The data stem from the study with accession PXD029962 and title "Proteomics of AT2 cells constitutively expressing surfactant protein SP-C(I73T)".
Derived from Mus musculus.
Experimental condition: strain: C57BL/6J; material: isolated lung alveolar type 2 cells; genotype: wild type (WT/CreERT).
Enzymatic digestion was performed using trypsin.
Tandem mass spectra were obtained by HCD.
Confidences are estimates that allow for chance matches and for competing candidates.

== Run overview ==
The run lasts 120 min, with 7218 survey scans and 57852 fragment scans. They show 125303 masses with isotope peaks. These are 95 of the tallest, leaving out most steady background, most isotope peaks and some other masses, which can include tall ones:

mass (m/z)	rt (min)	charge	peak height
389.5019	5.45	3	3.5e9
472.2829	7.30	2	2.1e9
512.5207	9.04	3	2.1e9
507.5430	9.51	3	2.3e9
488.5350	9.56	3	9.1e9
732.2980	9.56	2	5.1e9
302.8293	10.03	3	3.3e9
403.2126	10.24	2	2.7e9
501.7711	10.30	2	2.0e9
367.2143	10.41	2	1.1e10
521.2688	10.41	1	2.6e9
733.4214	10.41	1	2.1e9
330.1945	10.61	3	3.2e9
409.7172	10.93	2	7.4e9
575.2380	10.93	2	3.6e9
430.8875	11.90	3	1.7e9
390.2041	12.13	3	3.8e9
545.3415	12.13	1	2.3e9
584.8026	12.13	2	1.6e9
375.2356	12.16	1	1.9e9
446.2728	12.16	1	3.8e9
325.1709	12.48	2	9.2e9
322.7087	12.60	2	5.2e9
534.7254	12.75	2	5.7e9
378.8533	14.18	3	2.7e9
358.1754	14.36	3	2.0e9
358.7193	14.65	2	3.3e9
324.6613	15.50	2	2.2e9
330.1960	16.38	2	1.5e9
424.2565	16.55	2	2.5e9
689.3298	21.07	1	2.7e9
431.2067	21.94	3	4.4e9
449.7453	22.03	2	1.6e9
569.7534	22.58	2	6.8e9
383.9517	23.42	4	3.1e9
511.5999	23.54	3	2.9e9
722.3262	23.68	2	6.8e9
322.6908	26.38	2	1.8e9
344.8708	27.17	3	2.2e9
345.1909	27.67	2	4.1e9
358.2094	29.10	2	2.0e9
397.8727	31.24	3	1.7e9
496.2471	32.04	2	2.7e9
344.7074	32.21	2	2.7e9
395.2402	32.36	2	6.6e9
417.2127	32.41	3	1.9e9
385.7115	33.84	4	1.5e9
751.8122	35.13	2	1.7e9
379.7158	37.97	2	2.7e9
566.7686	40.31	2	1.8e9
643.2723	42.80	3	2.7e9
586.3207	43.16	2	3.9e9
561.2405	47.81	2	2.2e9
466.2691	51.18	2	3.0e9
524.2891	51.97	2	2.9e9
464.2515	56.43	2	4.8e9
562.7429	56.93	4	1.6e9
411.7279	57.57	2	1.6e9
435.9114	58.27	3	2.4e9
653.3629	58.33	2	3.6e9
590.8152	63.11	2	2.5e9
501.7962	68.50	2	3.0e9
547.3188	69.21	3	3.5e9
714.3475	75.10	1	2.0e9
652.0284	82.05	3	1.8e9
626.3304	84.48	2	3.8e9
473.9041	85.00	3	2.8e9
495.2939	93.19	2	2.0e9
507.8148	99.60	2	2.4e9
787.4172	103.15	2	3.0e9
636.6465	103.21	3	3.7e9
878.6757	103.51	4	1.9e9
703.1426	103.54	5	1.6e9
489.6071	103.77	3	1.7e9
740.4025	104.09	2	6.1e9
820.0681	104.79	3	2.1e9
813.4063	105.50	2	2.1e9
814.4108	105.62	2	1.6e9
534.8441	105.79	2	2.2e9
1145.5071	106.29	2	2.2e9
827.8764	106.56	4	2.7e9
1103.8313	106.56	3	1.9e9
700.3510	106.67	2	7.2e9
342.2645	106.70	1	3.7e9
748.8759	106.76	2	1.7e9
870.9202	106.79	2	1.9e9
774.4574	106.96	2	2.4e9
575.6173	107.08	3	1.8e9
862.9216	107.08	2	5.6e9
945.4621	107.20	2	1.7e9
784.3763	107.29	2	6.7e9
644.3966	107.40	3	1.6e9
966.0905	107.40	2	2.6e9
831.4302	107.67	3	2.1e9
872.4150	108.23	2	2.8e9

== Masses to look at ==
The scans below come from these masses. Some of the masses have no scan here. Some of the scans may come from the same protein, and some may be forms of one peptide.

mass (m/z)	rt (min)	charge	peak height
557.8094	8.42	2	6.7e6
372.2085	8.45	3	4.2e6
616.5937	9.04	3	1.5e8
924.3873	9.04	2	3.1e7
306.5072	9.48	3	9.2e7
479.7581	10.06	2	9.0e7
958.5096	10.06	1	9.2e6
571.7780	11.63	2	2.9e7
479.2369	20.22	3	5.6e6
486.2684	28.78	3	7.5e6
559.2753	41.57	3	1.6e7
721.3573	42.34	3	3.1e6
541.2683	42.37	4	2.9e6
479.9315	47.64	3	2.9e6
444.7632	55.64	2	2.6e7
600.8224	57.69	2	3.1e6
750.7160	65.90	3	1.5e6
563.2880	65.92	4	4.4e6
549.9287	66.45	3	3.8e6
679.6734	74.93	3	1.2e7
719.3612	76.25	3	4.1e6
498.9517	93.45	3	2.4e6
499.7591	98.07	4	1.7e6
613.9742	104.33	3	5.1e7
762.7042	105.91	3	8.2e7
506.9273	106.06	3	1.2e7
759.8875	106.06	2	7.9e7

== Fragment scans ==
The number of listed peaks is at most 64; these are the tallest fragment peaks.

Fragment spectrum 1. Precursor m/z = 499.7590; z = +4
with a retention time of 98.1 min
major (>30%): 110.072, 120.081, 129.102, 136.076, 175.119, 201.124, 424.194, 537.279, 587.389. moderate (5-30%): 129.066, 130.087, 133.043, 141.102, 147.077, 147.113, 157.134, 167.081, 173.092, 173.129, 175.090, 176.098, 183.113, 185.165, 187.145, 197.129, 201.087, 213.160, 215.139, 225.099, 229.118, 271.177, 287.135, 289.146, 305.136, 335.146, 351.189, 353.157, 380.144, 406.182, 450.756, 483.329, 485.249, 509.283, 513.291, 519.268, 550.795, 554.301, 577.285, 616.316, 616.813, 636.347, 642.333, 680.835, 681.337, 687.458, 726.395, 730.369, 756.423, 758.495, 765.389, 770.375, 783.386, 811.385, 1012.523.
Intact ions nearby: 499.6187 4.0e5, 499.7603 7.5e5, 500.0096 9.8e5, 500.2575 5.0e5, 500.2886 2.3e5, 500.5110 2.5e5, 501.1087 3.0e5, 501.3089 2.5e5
Matches:
1. HSQALVEMAEQLEQARR - 99%
Source protein: Myosin-14 (Myh14, Q6URW6)
Matched peaks: 201.124 int VE-CO | 424.194 b4 | 175.119 y1 | 110.072 imm H | 537.279 b5 | 229.118 int VE | 353.157 b3 | 616.813 y10^2+ iso1 | 225.099 b2 | 185.165 int LV-CO | 616.316 y10^2+ | 335.146 b3-H2O | 509.283 a5 | 765.389 b7 | 201.087 int AE | 681.337 y11^2+ iso1 | 680.835 y11^2+ | 450.756 y7^2+ | 642.333 y5-NH3 | 213.160 int LV | 406.182 b4-H2O | 730.369 y12^2+ | 513.291 y4-NH3 | 550.795 y9^2+ | 636.347 b6 | 519.268 b5-H2O | 287.135 int SQA | 1012.523 y8-NH3 | 485.249 int EQAR | 173.092 int AE-CO

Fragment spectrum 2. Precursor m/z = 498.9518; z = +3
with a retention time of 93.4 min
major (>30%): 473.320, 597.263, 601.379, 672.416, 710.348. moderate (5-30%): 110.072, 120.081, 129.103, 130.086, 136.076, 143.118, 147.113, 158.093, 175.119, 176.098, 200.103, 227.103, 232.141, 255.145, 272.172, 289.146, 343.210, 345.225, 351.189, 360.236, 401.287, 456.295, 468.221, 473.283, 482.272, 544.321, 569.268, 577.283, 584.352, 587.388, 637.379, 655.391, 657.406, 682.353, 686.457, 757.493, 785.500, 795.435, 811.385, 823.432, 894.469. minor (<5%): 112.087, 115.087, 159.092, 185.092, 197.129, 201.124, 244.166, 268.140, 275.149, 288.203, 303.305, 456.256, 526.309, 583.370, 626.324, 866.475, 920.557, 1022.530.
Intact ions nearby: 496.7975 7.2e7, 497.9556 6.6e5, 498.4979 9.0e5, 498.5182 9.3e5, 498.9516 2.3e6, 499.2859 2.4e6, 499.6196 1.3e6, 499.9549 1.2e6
Matches:
1. (-17.03)-QRAEELLAQLGRK - 99%
Source protein: Myosin-14 (Myh14, Q6URW6)
Matched peaks: 597.263 b5 | 710.348 b6 | 672.416 y6 | 601.379 y5 | 473.320 y4 | 823.432 b7 | 129.103 y1-H2O | 360.236 y3 | 468.221 b4 | 569.268 a5 | 682.353 a6 | 795.435 a7 | 584.352 y5-NH3 | 785.500 y7 | 894.469 b8 | 200.103 int AQ | 147.113 y1 | 130.086 y1-NH3 | 655.391 y6-NH3 | 456.295 y4-NH3 | 343.210 y3-NH3 | 112.087 imm R-NH3 | 268.140 b2 | 866.475 a8 | 1022.530 b9

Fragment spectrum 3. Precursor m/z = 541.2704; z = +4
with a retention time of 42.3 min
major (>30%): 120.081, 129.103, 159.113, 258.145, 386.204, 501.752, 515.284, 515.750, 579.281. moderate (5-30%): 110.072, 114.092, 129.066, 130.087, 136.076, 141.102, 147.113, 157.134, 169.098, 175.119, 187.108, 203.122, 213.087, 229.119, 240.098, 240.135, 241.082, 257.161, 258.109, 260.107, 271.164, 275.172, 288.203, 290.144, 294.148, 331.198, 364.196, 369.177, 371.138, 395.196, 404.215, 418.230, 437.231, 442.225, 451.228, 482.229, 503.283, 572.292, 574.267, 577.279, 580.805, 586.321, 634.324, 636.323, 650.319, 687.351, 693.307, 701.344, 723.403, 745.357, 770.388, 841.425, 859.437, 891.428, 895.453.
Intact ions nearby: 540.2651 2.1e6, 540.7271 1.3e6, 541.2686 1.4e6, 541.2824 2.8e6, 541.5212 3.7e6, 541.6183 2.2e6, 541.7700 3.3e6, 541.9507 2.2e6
Matches:
1. RRLDGESSELQEQMVEQK - 99%
Source protein: Myosin-14 (Myh14, Q6URW6)
Matched peaks: 515.750 b9^2+ | 129.103 y1-H2O | 258.145 y2-NH3 | 386.204 y3-H2O | 147.113 y1 | 572.292 b10^2+ | 503.283 y4 | 634.324 y5 | 271.164 b4^2+ | 636.323 b11^2+ | 275.172 y2 | 451.228 b8^2+ | 130.087 y1-NH3 | 404.215 y3 | 257.161 y2-H2O | 891.428 y7 | 745.357 y6-NH3 | 442.225 b8-H2O^2+ | 364.196 b6^2+

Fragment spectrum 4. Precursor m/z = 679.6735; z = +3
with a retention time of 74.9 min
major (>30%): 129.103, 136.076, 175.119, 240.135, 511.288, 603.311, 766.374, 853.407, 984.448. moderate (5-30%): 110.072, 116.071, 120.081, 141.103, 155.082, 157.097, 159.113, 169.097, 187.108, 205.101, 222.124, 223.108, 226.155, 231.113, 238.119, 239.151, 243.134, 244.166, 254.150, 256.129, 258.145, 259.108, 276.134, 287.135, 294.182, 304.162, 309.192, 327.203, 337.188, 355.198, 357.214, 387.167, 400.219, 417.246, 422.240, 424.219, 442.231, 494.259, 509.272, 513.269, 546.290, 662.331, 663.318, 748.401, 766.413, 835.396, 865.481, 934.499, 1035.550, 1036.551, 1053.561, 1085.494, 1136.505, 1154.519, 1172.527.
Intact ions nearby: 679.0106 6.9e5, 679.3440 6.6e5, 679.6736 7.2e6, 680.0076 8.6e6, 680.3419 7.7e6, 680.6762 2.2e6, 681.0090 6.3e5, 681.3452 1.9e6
Matches:
1. KEPGVPASVSTMSYGELER - 99%
Source protein: Myosin-14 (Myh14, Q6URW6)
Matched peaks: 853.407 y7 | 129.103 int GV-CO | 603.311 y5 | 511.288 b5 | 240.135 b2-H2O | 766.374 y6 | 175.119 y1 | 984.448 y8 | 136.076 imm Y | 238.119 int PAS-H2O | 155.082 int PG | 1172.527 y10 | 256.129 int PAS | 417.246 y3 | 748.401 b8-H2O | 337.188 b3-H2O | 254.150 int PGV | 258.145 b2 | 1085.494 y9 | 169.097 b3-H2O^2+ | 355.198 b3 | 422.240 int PGVPA | 546.290 y4 | 766.413 b8 | 304.162 y2 | 327.203 a3 | 509.272 int PGVPAS | 159.113 int SV-CO | 865.481 b9 | 400.219 y3-NH3 | 157.097 int GV | 934.499 b10-H2O | 243.134 int EL | 1053.561 b11 | 1036.551 b11-H2O iso1 | 1154.519 y10-H2O | 287.135 y2-NH3 | 187.108 int SV | 835.396 y7-H2O | 442.231 int PASVS | 494.259 b5-NH3 | 1035.550 b11-H2O

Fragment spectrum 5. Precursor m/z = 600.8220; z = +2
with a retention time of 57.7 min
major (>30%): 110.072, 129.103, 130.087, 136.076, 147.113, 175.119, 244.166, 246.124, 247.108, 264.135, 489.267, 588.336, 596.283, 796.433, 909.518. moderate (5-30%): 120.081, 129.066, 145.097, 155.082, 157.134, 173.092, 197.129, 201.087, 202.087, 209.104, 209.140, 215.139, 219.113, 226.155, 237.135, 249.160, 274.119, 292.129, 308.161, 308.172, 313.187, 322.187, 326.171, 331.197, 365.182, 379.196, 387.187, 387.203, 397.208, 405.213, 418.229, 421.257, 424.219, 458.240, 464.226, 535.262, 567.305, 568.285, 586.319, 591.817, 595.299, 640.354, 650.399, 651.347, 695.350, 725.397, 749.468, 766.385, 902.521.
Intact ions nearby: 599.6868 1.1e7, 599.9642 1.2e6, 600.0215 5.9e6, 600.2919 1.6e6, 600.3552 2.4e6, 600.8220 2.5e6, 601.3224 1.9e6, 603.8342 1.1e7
Matches:
1. QYLAHVASSPK - 99%
Source protein: Myosin-14 (Myh14, Q6URW6)
Matched peaks: 110.072 imm H | 129.103 y1-H2O | 244.166 y2 | 136.076 imm Y | 489.267 y5 | 264.135 a2 | 588.336 y6 | 147.113 y1 | 130.087 y1-NH3 | 596.283 b5-NH3 | 909.518 y9 | 796.433 y8 | 725.397 y7 | 226.155 y2-H2O | 274.119 b2-H2O | 237.135 int HV | 308.172 int AHV | 595.299 b5-H2O | 292.129 b2 | 322.187 int LAH | 331.197 y3 | 209.104 int AH | 695.350 b6-NH3 | 405.213 b3 | 766.385 b7-NH3 | 418.229 y4 | 591.817 precursor-H2O^2+ | 387.203 b3-H2O | 209.140 int HV-CO | 458.240 b4-H2O | 421.257 int LAHV | 313.187 y3-H2O

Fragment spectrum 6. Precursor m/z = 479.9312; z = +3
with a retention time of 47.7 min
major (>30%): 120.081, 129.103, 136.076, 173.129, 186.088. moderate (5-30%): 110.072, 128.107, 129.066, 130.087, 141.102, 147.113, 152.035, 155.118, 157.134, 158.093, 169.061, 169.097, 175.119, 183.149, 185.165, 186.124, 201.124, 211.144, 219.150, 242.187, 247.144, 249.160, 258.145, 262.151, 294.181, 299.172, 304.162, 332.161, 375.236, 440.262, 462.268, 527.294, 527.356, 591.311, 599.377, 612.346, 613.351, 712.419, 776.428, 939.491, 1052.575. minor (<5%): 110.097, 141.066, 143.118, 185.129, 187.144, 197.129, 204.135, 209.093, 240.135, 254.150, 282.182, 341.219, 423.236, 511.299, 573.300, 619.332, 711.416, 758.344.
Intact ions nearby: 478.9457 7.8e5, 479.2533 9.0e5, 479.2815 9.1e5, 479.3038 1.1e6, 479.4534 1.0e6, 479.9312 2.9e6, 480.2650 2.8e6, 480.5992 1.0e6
Matches:
1. TVGQLYK(+57.02)ESLSR - 90%
Source protein: Myosin-14 (Myh14, Q6URW6)
Matched peaks: 173.129 a2 | 186.088 int GQ | 136.076 imm Y | 175.119 y1 | 591.311 y5 | 939.491 y7 | 776.428 y6 | 462.268 y4 | 1052.575 y8 | 201.124 b2 | 299.172 int GQL | 258.145 b3 | 158.093 y1-NH3 | 262.151 y2 | 375.236 y3 | 573.300 y5-H2O | 619.332 y10^2+ | 240.135 b3-H2O

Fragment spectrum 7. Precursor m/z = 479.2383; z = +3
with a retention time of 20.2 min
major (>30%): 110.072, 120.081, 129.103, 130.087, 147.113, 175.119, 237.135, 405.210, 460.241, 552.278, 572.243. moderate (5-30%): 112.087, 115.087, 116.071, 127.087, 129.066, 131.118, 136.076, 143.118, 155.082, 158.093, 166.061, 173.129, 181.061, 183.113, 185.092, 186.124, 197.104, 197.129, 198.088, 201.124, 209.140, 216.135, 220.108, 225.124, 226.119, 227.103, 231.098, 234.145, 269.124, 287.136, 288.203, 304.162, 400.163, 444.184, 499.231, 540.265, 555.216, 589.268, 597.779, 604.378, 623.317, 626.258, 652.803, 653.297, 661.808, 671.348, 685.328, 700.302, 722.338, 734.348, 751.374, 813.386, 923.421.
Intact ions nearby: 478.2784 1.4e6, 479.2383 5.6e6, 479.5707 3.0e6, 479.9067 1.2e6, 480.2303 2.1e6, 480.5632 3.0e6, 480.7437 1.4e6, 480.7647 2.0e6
Matches:
1. IQDRGDQAFTER - 99%
Source protein: MAP kinase-activated protein kinase 2 (Mapkapk2, P49138)
Matched peaks: 175.119 y1 | 120.081 imm F | 552.278 y4 | 405.210 y3 | 661.808 y11^2+ | 623.317 y5 | 653.297 y11-NH3^2+ | 158.093 y1-NH3 | 734.348 y6-NH3 | 597.779 y10^2+ | 685.328 b6 | 751.374 y6 | 540.265 y9^2+ | 304.162 y2 | 923.421 y8 | 589.268 y10-NH3^2+ | 444.184 int DRGD | 813.386 b7 | 225.124 b2-NH3 | 112.087 imm R-NH3 | 652.803 y11-H2O^2+ | 287.136 y2-NH3

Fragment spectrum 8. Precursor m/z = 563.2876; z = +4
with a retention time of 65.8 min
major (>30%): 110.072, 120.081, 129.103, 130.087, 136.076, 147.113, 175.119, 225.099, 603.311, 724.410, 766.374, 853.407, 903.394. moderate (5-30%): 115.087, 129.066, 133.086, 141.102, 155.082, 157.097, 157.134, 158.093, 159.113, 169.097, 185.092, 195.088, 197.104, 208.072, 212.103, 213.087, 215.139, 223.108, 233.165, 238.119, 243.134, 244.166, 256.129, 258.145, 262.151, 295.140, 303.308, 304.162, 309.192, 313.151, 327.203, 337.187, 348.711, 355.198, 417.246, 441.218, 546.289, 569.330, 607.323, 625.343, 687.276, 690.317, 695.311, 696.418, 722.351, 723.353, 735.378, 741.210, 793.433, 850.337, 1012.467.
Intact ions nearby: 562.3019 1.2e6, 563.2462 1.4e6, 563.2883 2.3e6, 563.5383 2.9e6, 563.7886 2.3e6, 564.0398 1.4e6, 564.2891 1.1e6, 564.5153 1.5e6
Relative to scan 4, the neutral mass is about 213.12 Da heavier. The peaks in common include scan 4's y1, y2, y3, y4, y5, y6 and y7. Shifted by that mass: that scan's b5 to 724.410 (b7 here).
Matches:
1. GRKEPGVPASVSTMSYGELER - 90%
Source protein: Myosin-14 (Myh14, Q6URW6)
Matched peaks: 603.311 y5 | 136.076 imm Y | 853.407 y7 | 175.119 y1 | 724.410 b7 | 766.374 y6 | 238.119 int PAS-H2O | 417.246 y3 | 696.418 a7 | 256.129 int PAS | 337.187 int KEP-H2O | 197.104 b2-NH3 | 546.289 y4 | 625.343 b6 | 258.145 int ASV | 304.162 y2 | 355.198 int KEP | 158.093 y1-NH3

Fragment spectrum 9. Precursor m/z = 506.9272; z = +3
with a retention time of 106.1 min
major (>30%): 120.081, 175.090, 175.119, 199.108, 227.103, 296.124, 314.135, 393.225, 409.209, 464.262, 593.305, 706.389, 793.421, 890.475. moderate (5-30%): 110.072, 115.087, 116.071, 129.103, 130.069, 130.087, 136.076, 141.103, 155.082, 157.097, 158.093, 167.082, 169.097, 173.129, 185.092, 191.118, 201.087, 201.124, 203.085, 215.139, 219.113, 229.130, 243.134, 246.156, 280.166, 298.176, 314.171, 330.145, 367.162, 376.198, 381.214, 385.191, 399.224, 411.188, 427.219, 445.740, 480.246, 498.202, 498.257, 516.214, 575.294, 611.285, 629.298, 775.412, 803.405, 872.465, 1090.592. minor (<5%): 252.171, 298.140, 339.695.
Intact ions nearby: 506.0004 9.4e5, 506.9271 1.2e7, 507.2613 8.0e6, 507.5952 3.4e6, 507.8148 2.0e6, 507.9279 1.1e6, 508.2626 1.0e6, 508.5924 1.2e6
Matches:
1. MAPESIPSLEAFAR - 99%
Source protein: Surfactant protein C (Sftpc, P21841)
Matched peaks: 593.305 y5 | 464.262 y4 | 296.124 int PES-H2O | 314.135 int PES | 227.103 int PE | 793.421 y7 | 890.475 y8 | 175.119 y1 | 393.225 y3 | 120.081 imm F | 706.389 y6 | 199.108 int PE-CO | 175.090 a2 | 185.092 int PS | 427.219 int PESI | 157.097 int PS-CO | 229.130 y2-NH3 | 246.156 y2 | 872.465 y8-H2O | 167.082 int PS-H2O | 575.294 y5-H2O | 158.093 y1-NH3 | 173.129 int SI-CO | 219.113 int AF | 376.198 y3-NH3 | 191.118 int AF-CO | 611.285 b6-H2O | 201.124 int SI | 203.085 b2 | 280.166 int SIP-H2O | 243.134 int LE | 141.103 int AP-CO | 1090.592 y10 | 215.139 int LE-CO | 298.176 int SIP | 498.202 b5-H2O | 498.257 int PSLEA | 169.097 int AP | 516.214 b5 | 314.171 int LEA | 629.298 b6 | 445.740 y8^2+ | 201.087 int EA | 775.412 y7-H2O | 298.140 int APE

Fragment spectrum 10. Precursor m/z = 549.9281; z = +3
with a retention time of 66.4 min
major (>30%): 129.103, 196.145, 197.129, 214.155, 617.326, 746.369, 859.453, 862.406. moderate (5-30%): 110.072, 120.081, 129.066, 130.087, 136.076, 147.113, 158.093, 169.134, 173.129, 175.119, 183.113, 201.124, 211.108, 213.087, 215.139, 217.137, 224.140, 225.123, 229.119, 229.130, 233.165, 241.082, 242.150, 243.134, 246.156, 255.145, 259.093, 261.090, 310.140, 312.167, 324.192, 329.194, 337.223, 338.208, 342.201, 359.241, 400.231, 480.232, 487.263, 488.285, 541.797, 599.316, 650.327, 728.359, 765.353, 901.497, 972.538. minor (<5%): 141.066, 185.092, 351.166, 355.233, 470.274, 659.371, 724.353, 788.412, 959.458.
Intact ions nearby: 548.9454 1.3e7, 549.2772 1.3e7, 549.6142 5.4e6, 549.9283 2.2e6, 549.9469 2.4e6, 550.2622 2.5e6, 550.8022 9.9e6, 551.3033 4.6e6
Matches:
1. EVLMESPPDYSAGPR - 99%
Source protein: Surfactant protein C (Sftpc, P21841)
Matched peaks: 862.406 y8 | 175.119 y1 | 201.124 a2 | 650.327 y6 | 136.076 imm Y | 487.263 y5 | 310.140 int PPD | 400.231 y4 | 765.353 y7 | 329.194 y3 | 229.119 b2 | 324.192 b3-H2O | 312.167 y3-NH3 | 255.145 y2-NH3 | 158.093 y1-NH3 | 211.108 b2-H2O | 480.232 y9^2+ | 342.201 b3 | 959.458 y9
Apparently also in the isolation window: QLLEEELAR, charge 2, m/z 550.80; its peaks: 242.150 b2 | 246.156 y2 | 355.233 b3 | 359.241 y3 | 488.285 y4 | 617.326 y5 | 746.369 y6 | 859.453 y7 | 972.538 y8

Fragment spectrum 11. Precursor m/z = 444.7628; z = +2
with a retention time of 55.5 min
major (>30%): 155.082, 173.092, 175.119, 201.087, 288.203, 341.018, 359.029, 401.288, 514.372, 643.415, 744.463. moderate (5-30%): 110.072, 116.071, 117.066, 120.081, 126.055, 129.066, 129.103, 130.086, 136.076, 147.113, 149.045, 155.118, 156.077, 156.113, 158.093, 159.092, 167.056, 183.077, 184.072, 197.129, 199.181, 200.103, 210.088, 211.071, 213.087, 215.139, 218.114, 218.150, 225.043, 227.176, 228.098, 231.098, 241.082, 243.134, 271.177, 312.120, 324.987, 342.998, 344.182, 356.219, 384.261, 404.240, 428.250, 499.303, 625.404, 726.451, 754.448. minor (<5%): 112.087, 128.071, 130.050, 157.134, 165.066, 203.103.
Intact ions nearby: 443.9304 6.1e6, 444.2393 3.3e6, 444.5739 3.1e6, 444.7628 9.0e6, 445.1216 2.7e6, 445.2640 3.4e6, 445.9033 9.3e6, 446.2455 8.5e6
Matches: no reliable match

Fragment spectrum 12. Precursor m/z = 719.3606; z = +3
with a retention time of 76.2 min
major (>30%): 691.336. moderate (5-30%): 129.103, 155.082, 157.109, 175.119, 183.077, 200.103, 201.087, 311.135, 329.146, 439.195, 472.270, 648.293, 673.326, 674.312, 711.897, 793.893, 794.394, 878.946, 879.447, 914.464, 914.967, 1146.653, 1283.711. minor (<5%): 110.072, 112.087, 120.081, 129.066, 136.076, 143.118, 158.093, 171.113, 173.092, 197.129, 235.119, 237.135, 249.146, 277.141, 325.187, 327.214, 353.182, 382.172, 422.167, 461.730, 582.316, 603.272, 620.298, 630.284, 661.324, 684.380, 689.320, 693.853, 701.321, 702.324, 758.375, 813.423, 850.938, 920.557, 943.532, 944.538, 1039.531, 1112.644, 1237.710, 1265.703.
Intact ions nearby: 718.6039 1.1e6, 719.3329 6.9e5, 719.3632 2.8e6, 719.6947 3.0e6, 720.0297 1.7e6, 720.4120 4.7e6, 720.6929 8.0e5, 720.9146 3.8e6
Matches:
1. EAQAGLAEAQEDLEAERVAR - 90%
Source protein: Myosin-14 (Myh14, Q6URW6)
Matched peaks: 175.119 y1 | 311.135 b3-H2O | 794.394 y14^2+ iso1 | 879.447 y16^2+ iso1 | 914.967 y17^2+ iso1 | 793.893 y14^2+ | 472.270 y8^2+ | 157.109 y1-H2O | 878.946 y16^2+ | 183.077 b2-H2O | 439.195 b5-H2O | 914.464 y17^2+ | 329.146 b3 | 201.087 b2 | 382.172 b4-H2O | 693.853 y12^2+ | 758.375 y13^2+ | 173.092 a2 | 327.214 y3-H2O | 112.087 imm R-NH3 | 813.423 y7-NH3 | 684.380 y6-NH3 | 158.093 y1-NH3 | 943.532 y8

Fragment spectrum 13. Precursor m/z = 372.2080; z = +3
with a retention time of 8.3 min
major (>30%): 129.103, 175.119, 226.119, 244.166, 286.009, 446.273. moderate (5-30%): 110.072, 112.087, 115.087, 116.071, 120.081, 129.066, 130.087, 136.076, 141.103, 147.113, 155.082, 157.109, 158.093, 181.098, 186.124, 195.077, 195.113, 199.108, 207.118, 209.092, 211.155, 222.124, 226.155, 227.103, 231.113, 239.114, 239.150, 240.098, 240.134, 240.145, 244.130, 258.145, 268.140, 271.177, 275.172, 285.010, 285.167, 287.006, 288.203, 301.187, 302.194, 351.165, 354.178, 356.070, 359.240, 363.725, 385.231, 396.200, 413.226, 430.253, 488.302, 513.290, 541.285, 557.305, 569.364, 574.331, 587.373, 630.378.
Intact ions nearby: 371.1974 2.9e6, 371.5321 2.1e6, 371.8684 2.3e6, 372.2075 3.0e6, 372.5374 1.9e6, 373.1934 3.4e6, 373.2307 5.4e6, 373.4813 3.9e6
Matches:
1. RQQQQSALR - 99%
Source protein: Myosin-14 (Myh14, Q6URW6)
Matched peaks: 175.119 y1 | 446.273 y4 | 285.167 b2 | 413.226 b3 | 288.203 y2 | 359.240 y3 | 268.140 b2-NH3 | 158.093 y1-NH3 | 157.109 y1-H2O | 541.285 b4 | 557.305 y5-NH3 | 112.087 imm R-NH3 | 574.331 y5 | 385.231 a3 | 513.290 a4 | 396.200 b3-NH3 | 271.177 y2-NH3 | 207.118 b3^2+

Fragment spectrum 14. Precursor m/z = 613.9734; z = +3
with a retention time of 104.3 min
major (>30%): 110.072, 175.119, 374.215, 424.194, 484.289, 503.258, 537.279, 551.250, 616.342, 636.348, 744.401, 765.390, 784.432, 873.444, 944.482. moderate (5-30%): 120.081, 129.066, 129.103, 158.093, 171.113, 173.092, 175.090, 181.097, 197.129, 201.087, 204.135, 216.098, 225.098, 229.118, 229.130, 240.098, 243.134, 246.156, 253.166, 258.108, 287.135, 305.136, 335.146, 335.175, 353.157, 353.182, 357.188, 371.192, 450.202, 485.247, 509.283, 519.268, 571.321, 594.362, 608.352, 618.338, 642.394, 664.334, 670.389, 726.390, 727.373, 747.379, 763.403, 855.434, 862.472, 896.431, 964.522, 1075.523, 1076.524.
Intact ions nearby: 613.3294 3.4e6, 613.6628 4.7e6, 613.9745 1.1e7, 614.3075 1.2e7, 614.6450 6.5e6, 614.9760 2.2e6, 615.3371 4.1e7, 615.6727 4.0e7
Relative to scan 1, this peptide measures about 156.11 Da lighter. Recurring here: that scan's b2, b3, b4, b5, b6, b7 and y1.
Matches:
1. HSQALVEMAEQLEQAR - 99%
Source protein: Myosin-14 (Myh14, Q6URW6)
Matched peaks: 765.390 b7 | 503.258 y4 | 537.279 b5 | 616.342 y5 | 424.194 b4 | 636.348 b6 | 744.401 y6 | 175.119 y1 | 873.444 y7 | 374.215 y3 | 944.482 y8 | 110.072 imm H | 240.098 int EQ-H2O | 727.373 y6-NH3 | 246.156 y2 | 201.087 int AE | 509.283 a5 | 896.431 b8 | 225.098 b2 | 258.108 int EQ | 158.093 y1-NH3 | 353.157 b3 | 229.118 int VE | 726.390 y6-H2O | 608.352 a6 | 357.188 y3-NH3 | 618.338 b6-H2O | 855.434 y7-H2O | 1076.524 y9 iso1 | 287.135 int SQA | 243.134 int LE | 485.247 y4-H2O | 519.268 b5-H2O | 173.092 int AE-CO | 229.130 y2-NH3 | 747.379 b7-H2O | 1075.523 y9 | 371.192 int EQL | 216.098 int SQ | 353.182 int EQL-H2O | 335.146 b3-H2O

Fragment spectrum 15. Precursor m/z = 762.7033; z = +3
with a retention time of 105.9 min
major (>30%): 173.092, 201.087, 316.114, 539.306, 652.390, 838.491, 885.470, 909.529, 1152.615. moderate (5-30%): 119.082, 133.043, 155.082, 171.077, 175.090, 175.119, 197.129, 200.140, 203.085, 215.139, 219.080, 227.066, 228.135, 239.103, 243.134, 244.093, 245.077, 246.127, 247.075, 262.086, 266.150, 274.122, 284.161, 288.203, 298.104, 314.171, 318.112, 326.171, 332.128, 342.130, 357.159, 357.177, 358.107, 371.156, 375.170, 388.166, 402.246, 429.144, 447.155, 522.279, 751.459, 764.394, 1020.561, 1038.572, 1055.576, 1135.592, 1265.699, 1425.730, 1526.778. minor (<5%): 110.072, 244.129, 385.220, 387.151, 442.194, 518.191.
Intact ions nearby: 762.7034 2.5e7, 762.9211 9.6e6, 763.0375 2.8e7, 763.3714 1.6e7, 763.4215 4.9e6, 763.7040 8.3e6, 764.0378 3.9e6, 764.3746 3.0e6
Matches:
1. AEDMAELTC(+57.02)LNEASVLHNLR - 99%
Source protein: Myosin-14 (Myh14, Q6URW6)
Matched peaks: 316.114 b3 | 201.087 b2 | 173.092 a2 | 1152.615 y10 | 539.306 y4 | 909.529 y8 | 838.491 y7 | 652.390 y5 | 1038.572 y9 | 402.246 y3 | 1265.699 y11 | 219.080 int DM-CO | 247.075 int DM | 262.086 int TC(+57.02) | 245.077 int ED | 751.459 y6 | 175.119 y1 | 215.139 int LT | 318.112 int DMA | 447.155 b4 | 246.127 int C(+57.02)L-CO | 243.134 int EL | 1425.730 y12 | 133.043 imm C(cam) | 288.203 y2 | 357.177 int LNE | 357.159 int LTC(+57.02)-H2O | 227.066 int ED-H2O | 375.170 int LTC(+57.02) | 314.171 int AEL | 244.093 int NE | 332.128 int MAE | 228.135 int LN | 1135.592 y10-NH3 | 274.122 int C(+57.02)L | 203.085 int MA | 1526.778 y13 | 298.104 b3-H2O | 388.166 int C(+57.02)LN | 429.144 b4-H2O | 175.090 int MA-CO | 197.129 int LT-H2O | 200.140 int LN-CO | 1020.561 y9-H2O | 522.279 y4-NH3 | 518.191 b5 | 110.072 imm H | 385.220 y3-NH3

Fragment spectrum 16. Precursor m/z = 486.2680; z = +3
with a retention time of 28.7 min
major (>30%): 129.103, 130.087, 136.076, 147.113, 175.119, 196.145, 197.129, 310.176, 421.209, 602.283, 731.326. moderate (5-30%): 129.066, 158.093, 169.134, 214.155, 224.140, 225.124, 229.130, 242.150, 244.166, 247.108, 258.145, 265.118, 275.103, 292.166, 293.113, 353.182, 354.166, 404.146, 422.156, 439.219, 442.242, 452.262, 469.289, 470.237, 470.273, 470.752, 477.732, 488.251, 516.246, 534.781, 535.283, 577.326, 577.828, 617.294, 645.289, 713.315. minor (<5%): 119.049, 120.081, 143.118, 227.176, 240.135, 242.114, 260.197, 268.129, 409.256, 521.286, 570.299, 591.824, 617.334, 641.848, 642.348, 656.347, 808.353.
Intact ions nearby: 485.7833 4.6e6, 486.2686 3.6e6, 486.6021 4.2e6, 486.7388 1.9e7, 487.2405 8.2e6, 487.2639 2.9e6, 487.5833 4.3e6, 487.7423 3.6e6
Matches:
1. RVADQVRDQLEK - 90%
Source protein: Myosin-14 (Myh14, Q6URW6)
Matched peaks: 129.103 y1-H2O | 147.113 y1 | 130.087 y1-NH3 | 442.242 b4 | 535.283 b9^2+ iso1 | 534.781 b9^2+ | 470.752 b8^2+ | 258.145 y2-H2O | 642.348 y11-H2O^2+ iso1 | 641.848 y11-H2O^2+ | 570.299 b5 | 120.081 b2-NH3^2+

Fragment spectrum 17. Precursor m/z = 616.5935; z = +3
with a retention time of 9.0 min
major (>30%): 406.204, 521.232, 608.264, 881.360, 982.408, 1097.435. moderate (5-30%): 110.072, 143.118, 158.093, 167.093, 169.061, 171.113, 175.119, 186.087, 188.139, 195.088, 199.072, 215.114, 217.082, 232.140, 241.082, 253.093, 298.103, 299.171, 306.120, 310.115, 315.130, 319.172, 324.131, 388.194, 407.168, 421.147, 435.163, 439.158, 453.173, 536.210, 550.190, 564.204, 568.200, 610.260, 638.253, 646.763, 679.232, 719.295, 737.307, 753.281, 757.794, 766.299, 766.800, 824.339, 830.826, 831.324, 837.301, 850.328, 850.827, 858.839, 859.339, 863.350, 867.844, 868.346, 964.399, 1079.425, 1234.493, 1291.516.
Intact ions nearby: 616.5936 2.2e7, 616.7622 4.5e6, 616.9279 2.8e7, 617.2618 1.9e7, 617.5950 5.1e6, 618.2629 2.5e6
Matches:
1. LGQEEGHDTGSESDSSGR - 99%
Source protein: Surfactant protein C (Sftpc, P21841)
Matched peaks: 406.204 y4 | 608.264 y6 | 982.408 y10 | 1097.435 y11 | 881.360 y9 | 521.232 y5 | 110.072 imm H | 737.307 y7 | 868.346 y17^2+ iso1 | 824.339 y8 | 195.088 int GH | 171.113 b2 | 867.844 y17^2+ | 319.172 y3 | 186.087 int GQ | 253.093 int HD | 175.119 y1 | 158.093 y1-NH3 | 1079.425 y11-H2O | 964.399 y10-H2O | 766.800 y15-H2O^2+ iso1 | 143.118 a2 | 859.339 y17-NH3^2+ | 310.115 int GHD | 766.299 y15-H2O^2+ | 719.295 y7-H2O | 1291.516 y13 | 232.140 y2 | 167.093 int GH-CO | 315.130 int GQE | 299.171 b3 | 831.324 y16-NH3^2+ iso1 | 830.826 y16-NH3^2+ | 863.350 y9-H2O | 215.114 y2-NH3 | 1234.493 y12 | 199.072 int DT-H2O | 324.131 int EGH | 439.158 int EGHD | 217.082 int DT | 453.173 int EEGH | 306.120 int EGH-H2O | 858.839 y17-H2O^2+ | 388.194 y4-H2O

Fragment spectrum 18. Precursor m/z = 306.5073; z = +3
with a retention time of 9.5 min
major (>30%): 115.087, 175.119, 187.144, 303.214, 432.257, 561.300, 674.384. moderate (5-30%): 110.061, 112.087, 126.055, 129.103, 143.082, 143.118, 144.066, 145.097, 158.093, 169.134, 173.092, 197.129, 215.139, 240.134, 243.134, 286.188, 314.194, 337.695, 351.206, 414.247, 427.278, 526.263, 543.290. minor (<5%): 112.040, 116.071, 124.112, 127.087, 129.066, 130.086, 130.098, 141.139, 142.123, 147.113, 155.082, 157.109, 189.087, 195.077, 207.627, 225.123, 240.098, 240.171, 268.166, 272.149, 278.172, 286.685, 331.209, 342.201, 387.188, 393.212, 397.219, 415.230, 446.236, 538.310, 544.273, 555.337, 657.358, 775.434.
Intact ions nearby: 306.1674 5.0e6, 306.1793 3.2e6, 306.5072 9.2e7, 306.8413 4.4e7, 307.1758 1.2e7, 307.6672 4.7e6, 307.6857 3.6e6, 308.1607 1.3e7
Matches:
1. AATLEEKR - 99%
Source protein: Myosin-14 (Myh14, Q6URW6)
Matched peaks: 561.300 y4 | 187.144 int TL-CO | 175.119 y1 | 303.214 y2 | 674.384 y5 | 432.257 y3 | 115.087 a2 | 197.129 int TL-H2O | 543.290 y4-H2O | 215.139 int TL | 145.097 int AT-CO | 173.092 int AT | 158.093 y1-NH3 | 143.082 b2 | 286.188 y2-NH3 | 337.695 y5^2+ | 243.134 int LE | 414.247 y3-H2O | 112.087 imm R-NH3 | 775.434 y6 | 155.082 int AT-H2O | 272.149 y4-H2O^2+ | 207.627 y3-H2O^2+ | 415.230 y3-NH3 | 544.273 y4-NH3 | 657.358 y5-NH3 | 225.123 int LE-H2O | 387.188 int EEK | 157.109 y1-H2O

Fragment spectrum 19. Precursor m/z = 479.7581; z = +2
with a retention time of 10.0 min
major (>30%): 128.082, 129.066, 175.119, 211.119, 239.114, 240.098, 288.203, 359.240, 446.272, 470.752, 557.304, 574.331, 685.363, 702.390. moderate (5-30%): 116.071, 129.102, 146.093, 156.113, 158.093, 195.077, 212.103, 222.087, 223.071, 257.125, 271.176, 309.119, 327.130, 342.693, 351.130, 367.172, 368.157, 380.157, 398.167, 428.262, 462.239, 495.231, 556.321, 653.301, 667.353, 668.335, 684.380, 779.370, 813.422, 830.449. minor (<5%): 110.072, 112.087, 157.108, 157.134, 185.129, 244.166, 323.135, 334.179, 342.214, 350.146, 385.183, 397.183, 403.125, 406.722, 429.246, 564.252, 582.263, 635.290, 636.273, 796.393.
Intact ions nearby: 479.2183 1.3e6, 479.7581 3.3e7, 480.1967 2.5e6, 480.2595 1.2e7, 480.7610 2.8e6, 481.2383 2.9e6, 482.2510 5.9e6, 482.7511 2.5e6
Against scan 13, this peptide measures about 156.10 Da lighter. Recurring here: scan 13's y1, y2, y3, y4 and y5. Shifted by that mass: that scan's b3 to 257.125 (b2 here), b4 to 385.183 (b3 here).
Matches:
1. QQQQSALR - 99%
Source protein: Myosin-14 (Myh14, Q6URW6)
Matched peaks: 446.272 y4 | 702.390 y6 | 175.119 y1 | 240.098 b2-NH3 | 574.331 y5 | 239.114 b2-H2O | 470.752 precursor-H2O^2+ | 359.240 y3 | 288.203 y2 | 557.304 y5-NH3 | 685.363 y6-NH3 | 368.157 b3-NH3 | 271.176 y2-NH3 | 158.093 y1-NH3 | 257.125 b2 | 684.380 y6-H2O | 556.321 y5-H2O | 813.422 y7-NH3 | 342.693 y6-H2O^2+ | 367.172 b3-H2O | 830.449 y7 | 653.301 b6-H2O | 428.262 y4-H2O | 495.231 b4-H2O | 342.214 y3-NH3 | 112.087 imm R-NH3 | 406.722 y7-H2O^2+ | 429.246 y4-NH3 | 185.129 int AL | 385.183 b3 | 157.108 y1-H2O | 582.263 b5-H2O | 157.134 int AL-CO

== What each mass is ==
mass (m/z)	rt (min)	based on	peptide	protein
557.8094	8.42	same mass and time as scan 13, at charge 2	RQQQQSALR	Myh14
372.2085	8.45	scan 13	RQQQQSALR	Myh14
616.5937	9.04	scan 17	LGQEEGHDTGSESDSSGR	Sftpc
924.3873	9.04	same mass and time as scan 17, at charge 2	LGQEEGHDTGSESDSSGR	Sftpc
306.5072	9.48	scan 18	AATLEEKR	Myh14
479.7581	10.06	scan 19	QQQQSALR	Myh14
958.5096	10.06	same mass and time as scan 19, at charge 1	QQQQSALR	Myh14
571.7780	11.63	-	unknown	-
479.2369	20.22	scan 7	IQDRGDQAFTER	Mapkapk2
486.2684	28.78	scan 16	RVADQVRDQLEK	Myh14
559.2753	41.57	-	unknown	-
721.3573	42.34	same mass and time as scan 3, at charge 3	RRLDGESSELQEQMVEQK	Myh14
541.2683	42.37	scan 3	RRLDGESSELQEQMVEQK	Myh14
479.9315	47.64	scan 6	TVGQLYK(+57.02)ESLSR	Myh14
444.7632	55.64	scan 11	unknown	-
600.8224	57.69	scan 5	QYLAHVASSPK	Myh14
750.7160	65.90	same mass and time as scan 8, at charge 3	GRKEPGVPASVSTMSYGELER	Myh14
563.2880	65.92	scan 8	GRKEPGVPASVSTMSYGELER	Myh14
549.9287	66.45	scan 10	EVLMESPPDYSAGPR	Sftpc
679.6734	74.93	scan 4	KEPGVPASVSTMSYGELER	Myh14
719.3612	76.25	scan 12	EAQAGLAEAQEDLEAERVAR	Myh14
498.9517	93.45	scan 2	(-17.03)-QRAEELLAQLGRK	Myh14
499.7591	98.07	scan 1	HSQALVEMAEQLEQARR	Myh14
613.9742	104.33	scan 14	HSQALVEMAEQLEQAR	Myh14
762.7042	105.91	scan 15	AEDMAELTC(+57.02)LNEASVLHNLR	Myh14
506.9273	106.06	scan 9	MAPESIPSLEAFAR	Sftpc
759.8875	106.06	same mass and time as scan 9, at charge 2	MAPESIPSLEAFAR	Sftpc

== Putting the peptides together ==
- Scans 1, 2, 3, 4, 5, 6, 8, 12, 13, 14, 15, 16, 18 and 19: 14 peptides of Myosin-14 (Myh14, Q6URW6). These scans cover residues 103-122, 209-240, 673-684, 830-838, 1079-1109, 1136-1155, 1222-1238, 1746-1753 and 1884-1895 of its 2000 residues.
- Scans 9, 10 and 17: 3 peptides of Surfactant protein C (Sftpc, P21841). These scans cover residues 7-21, 126-139 and 155-172 of its 193 residues.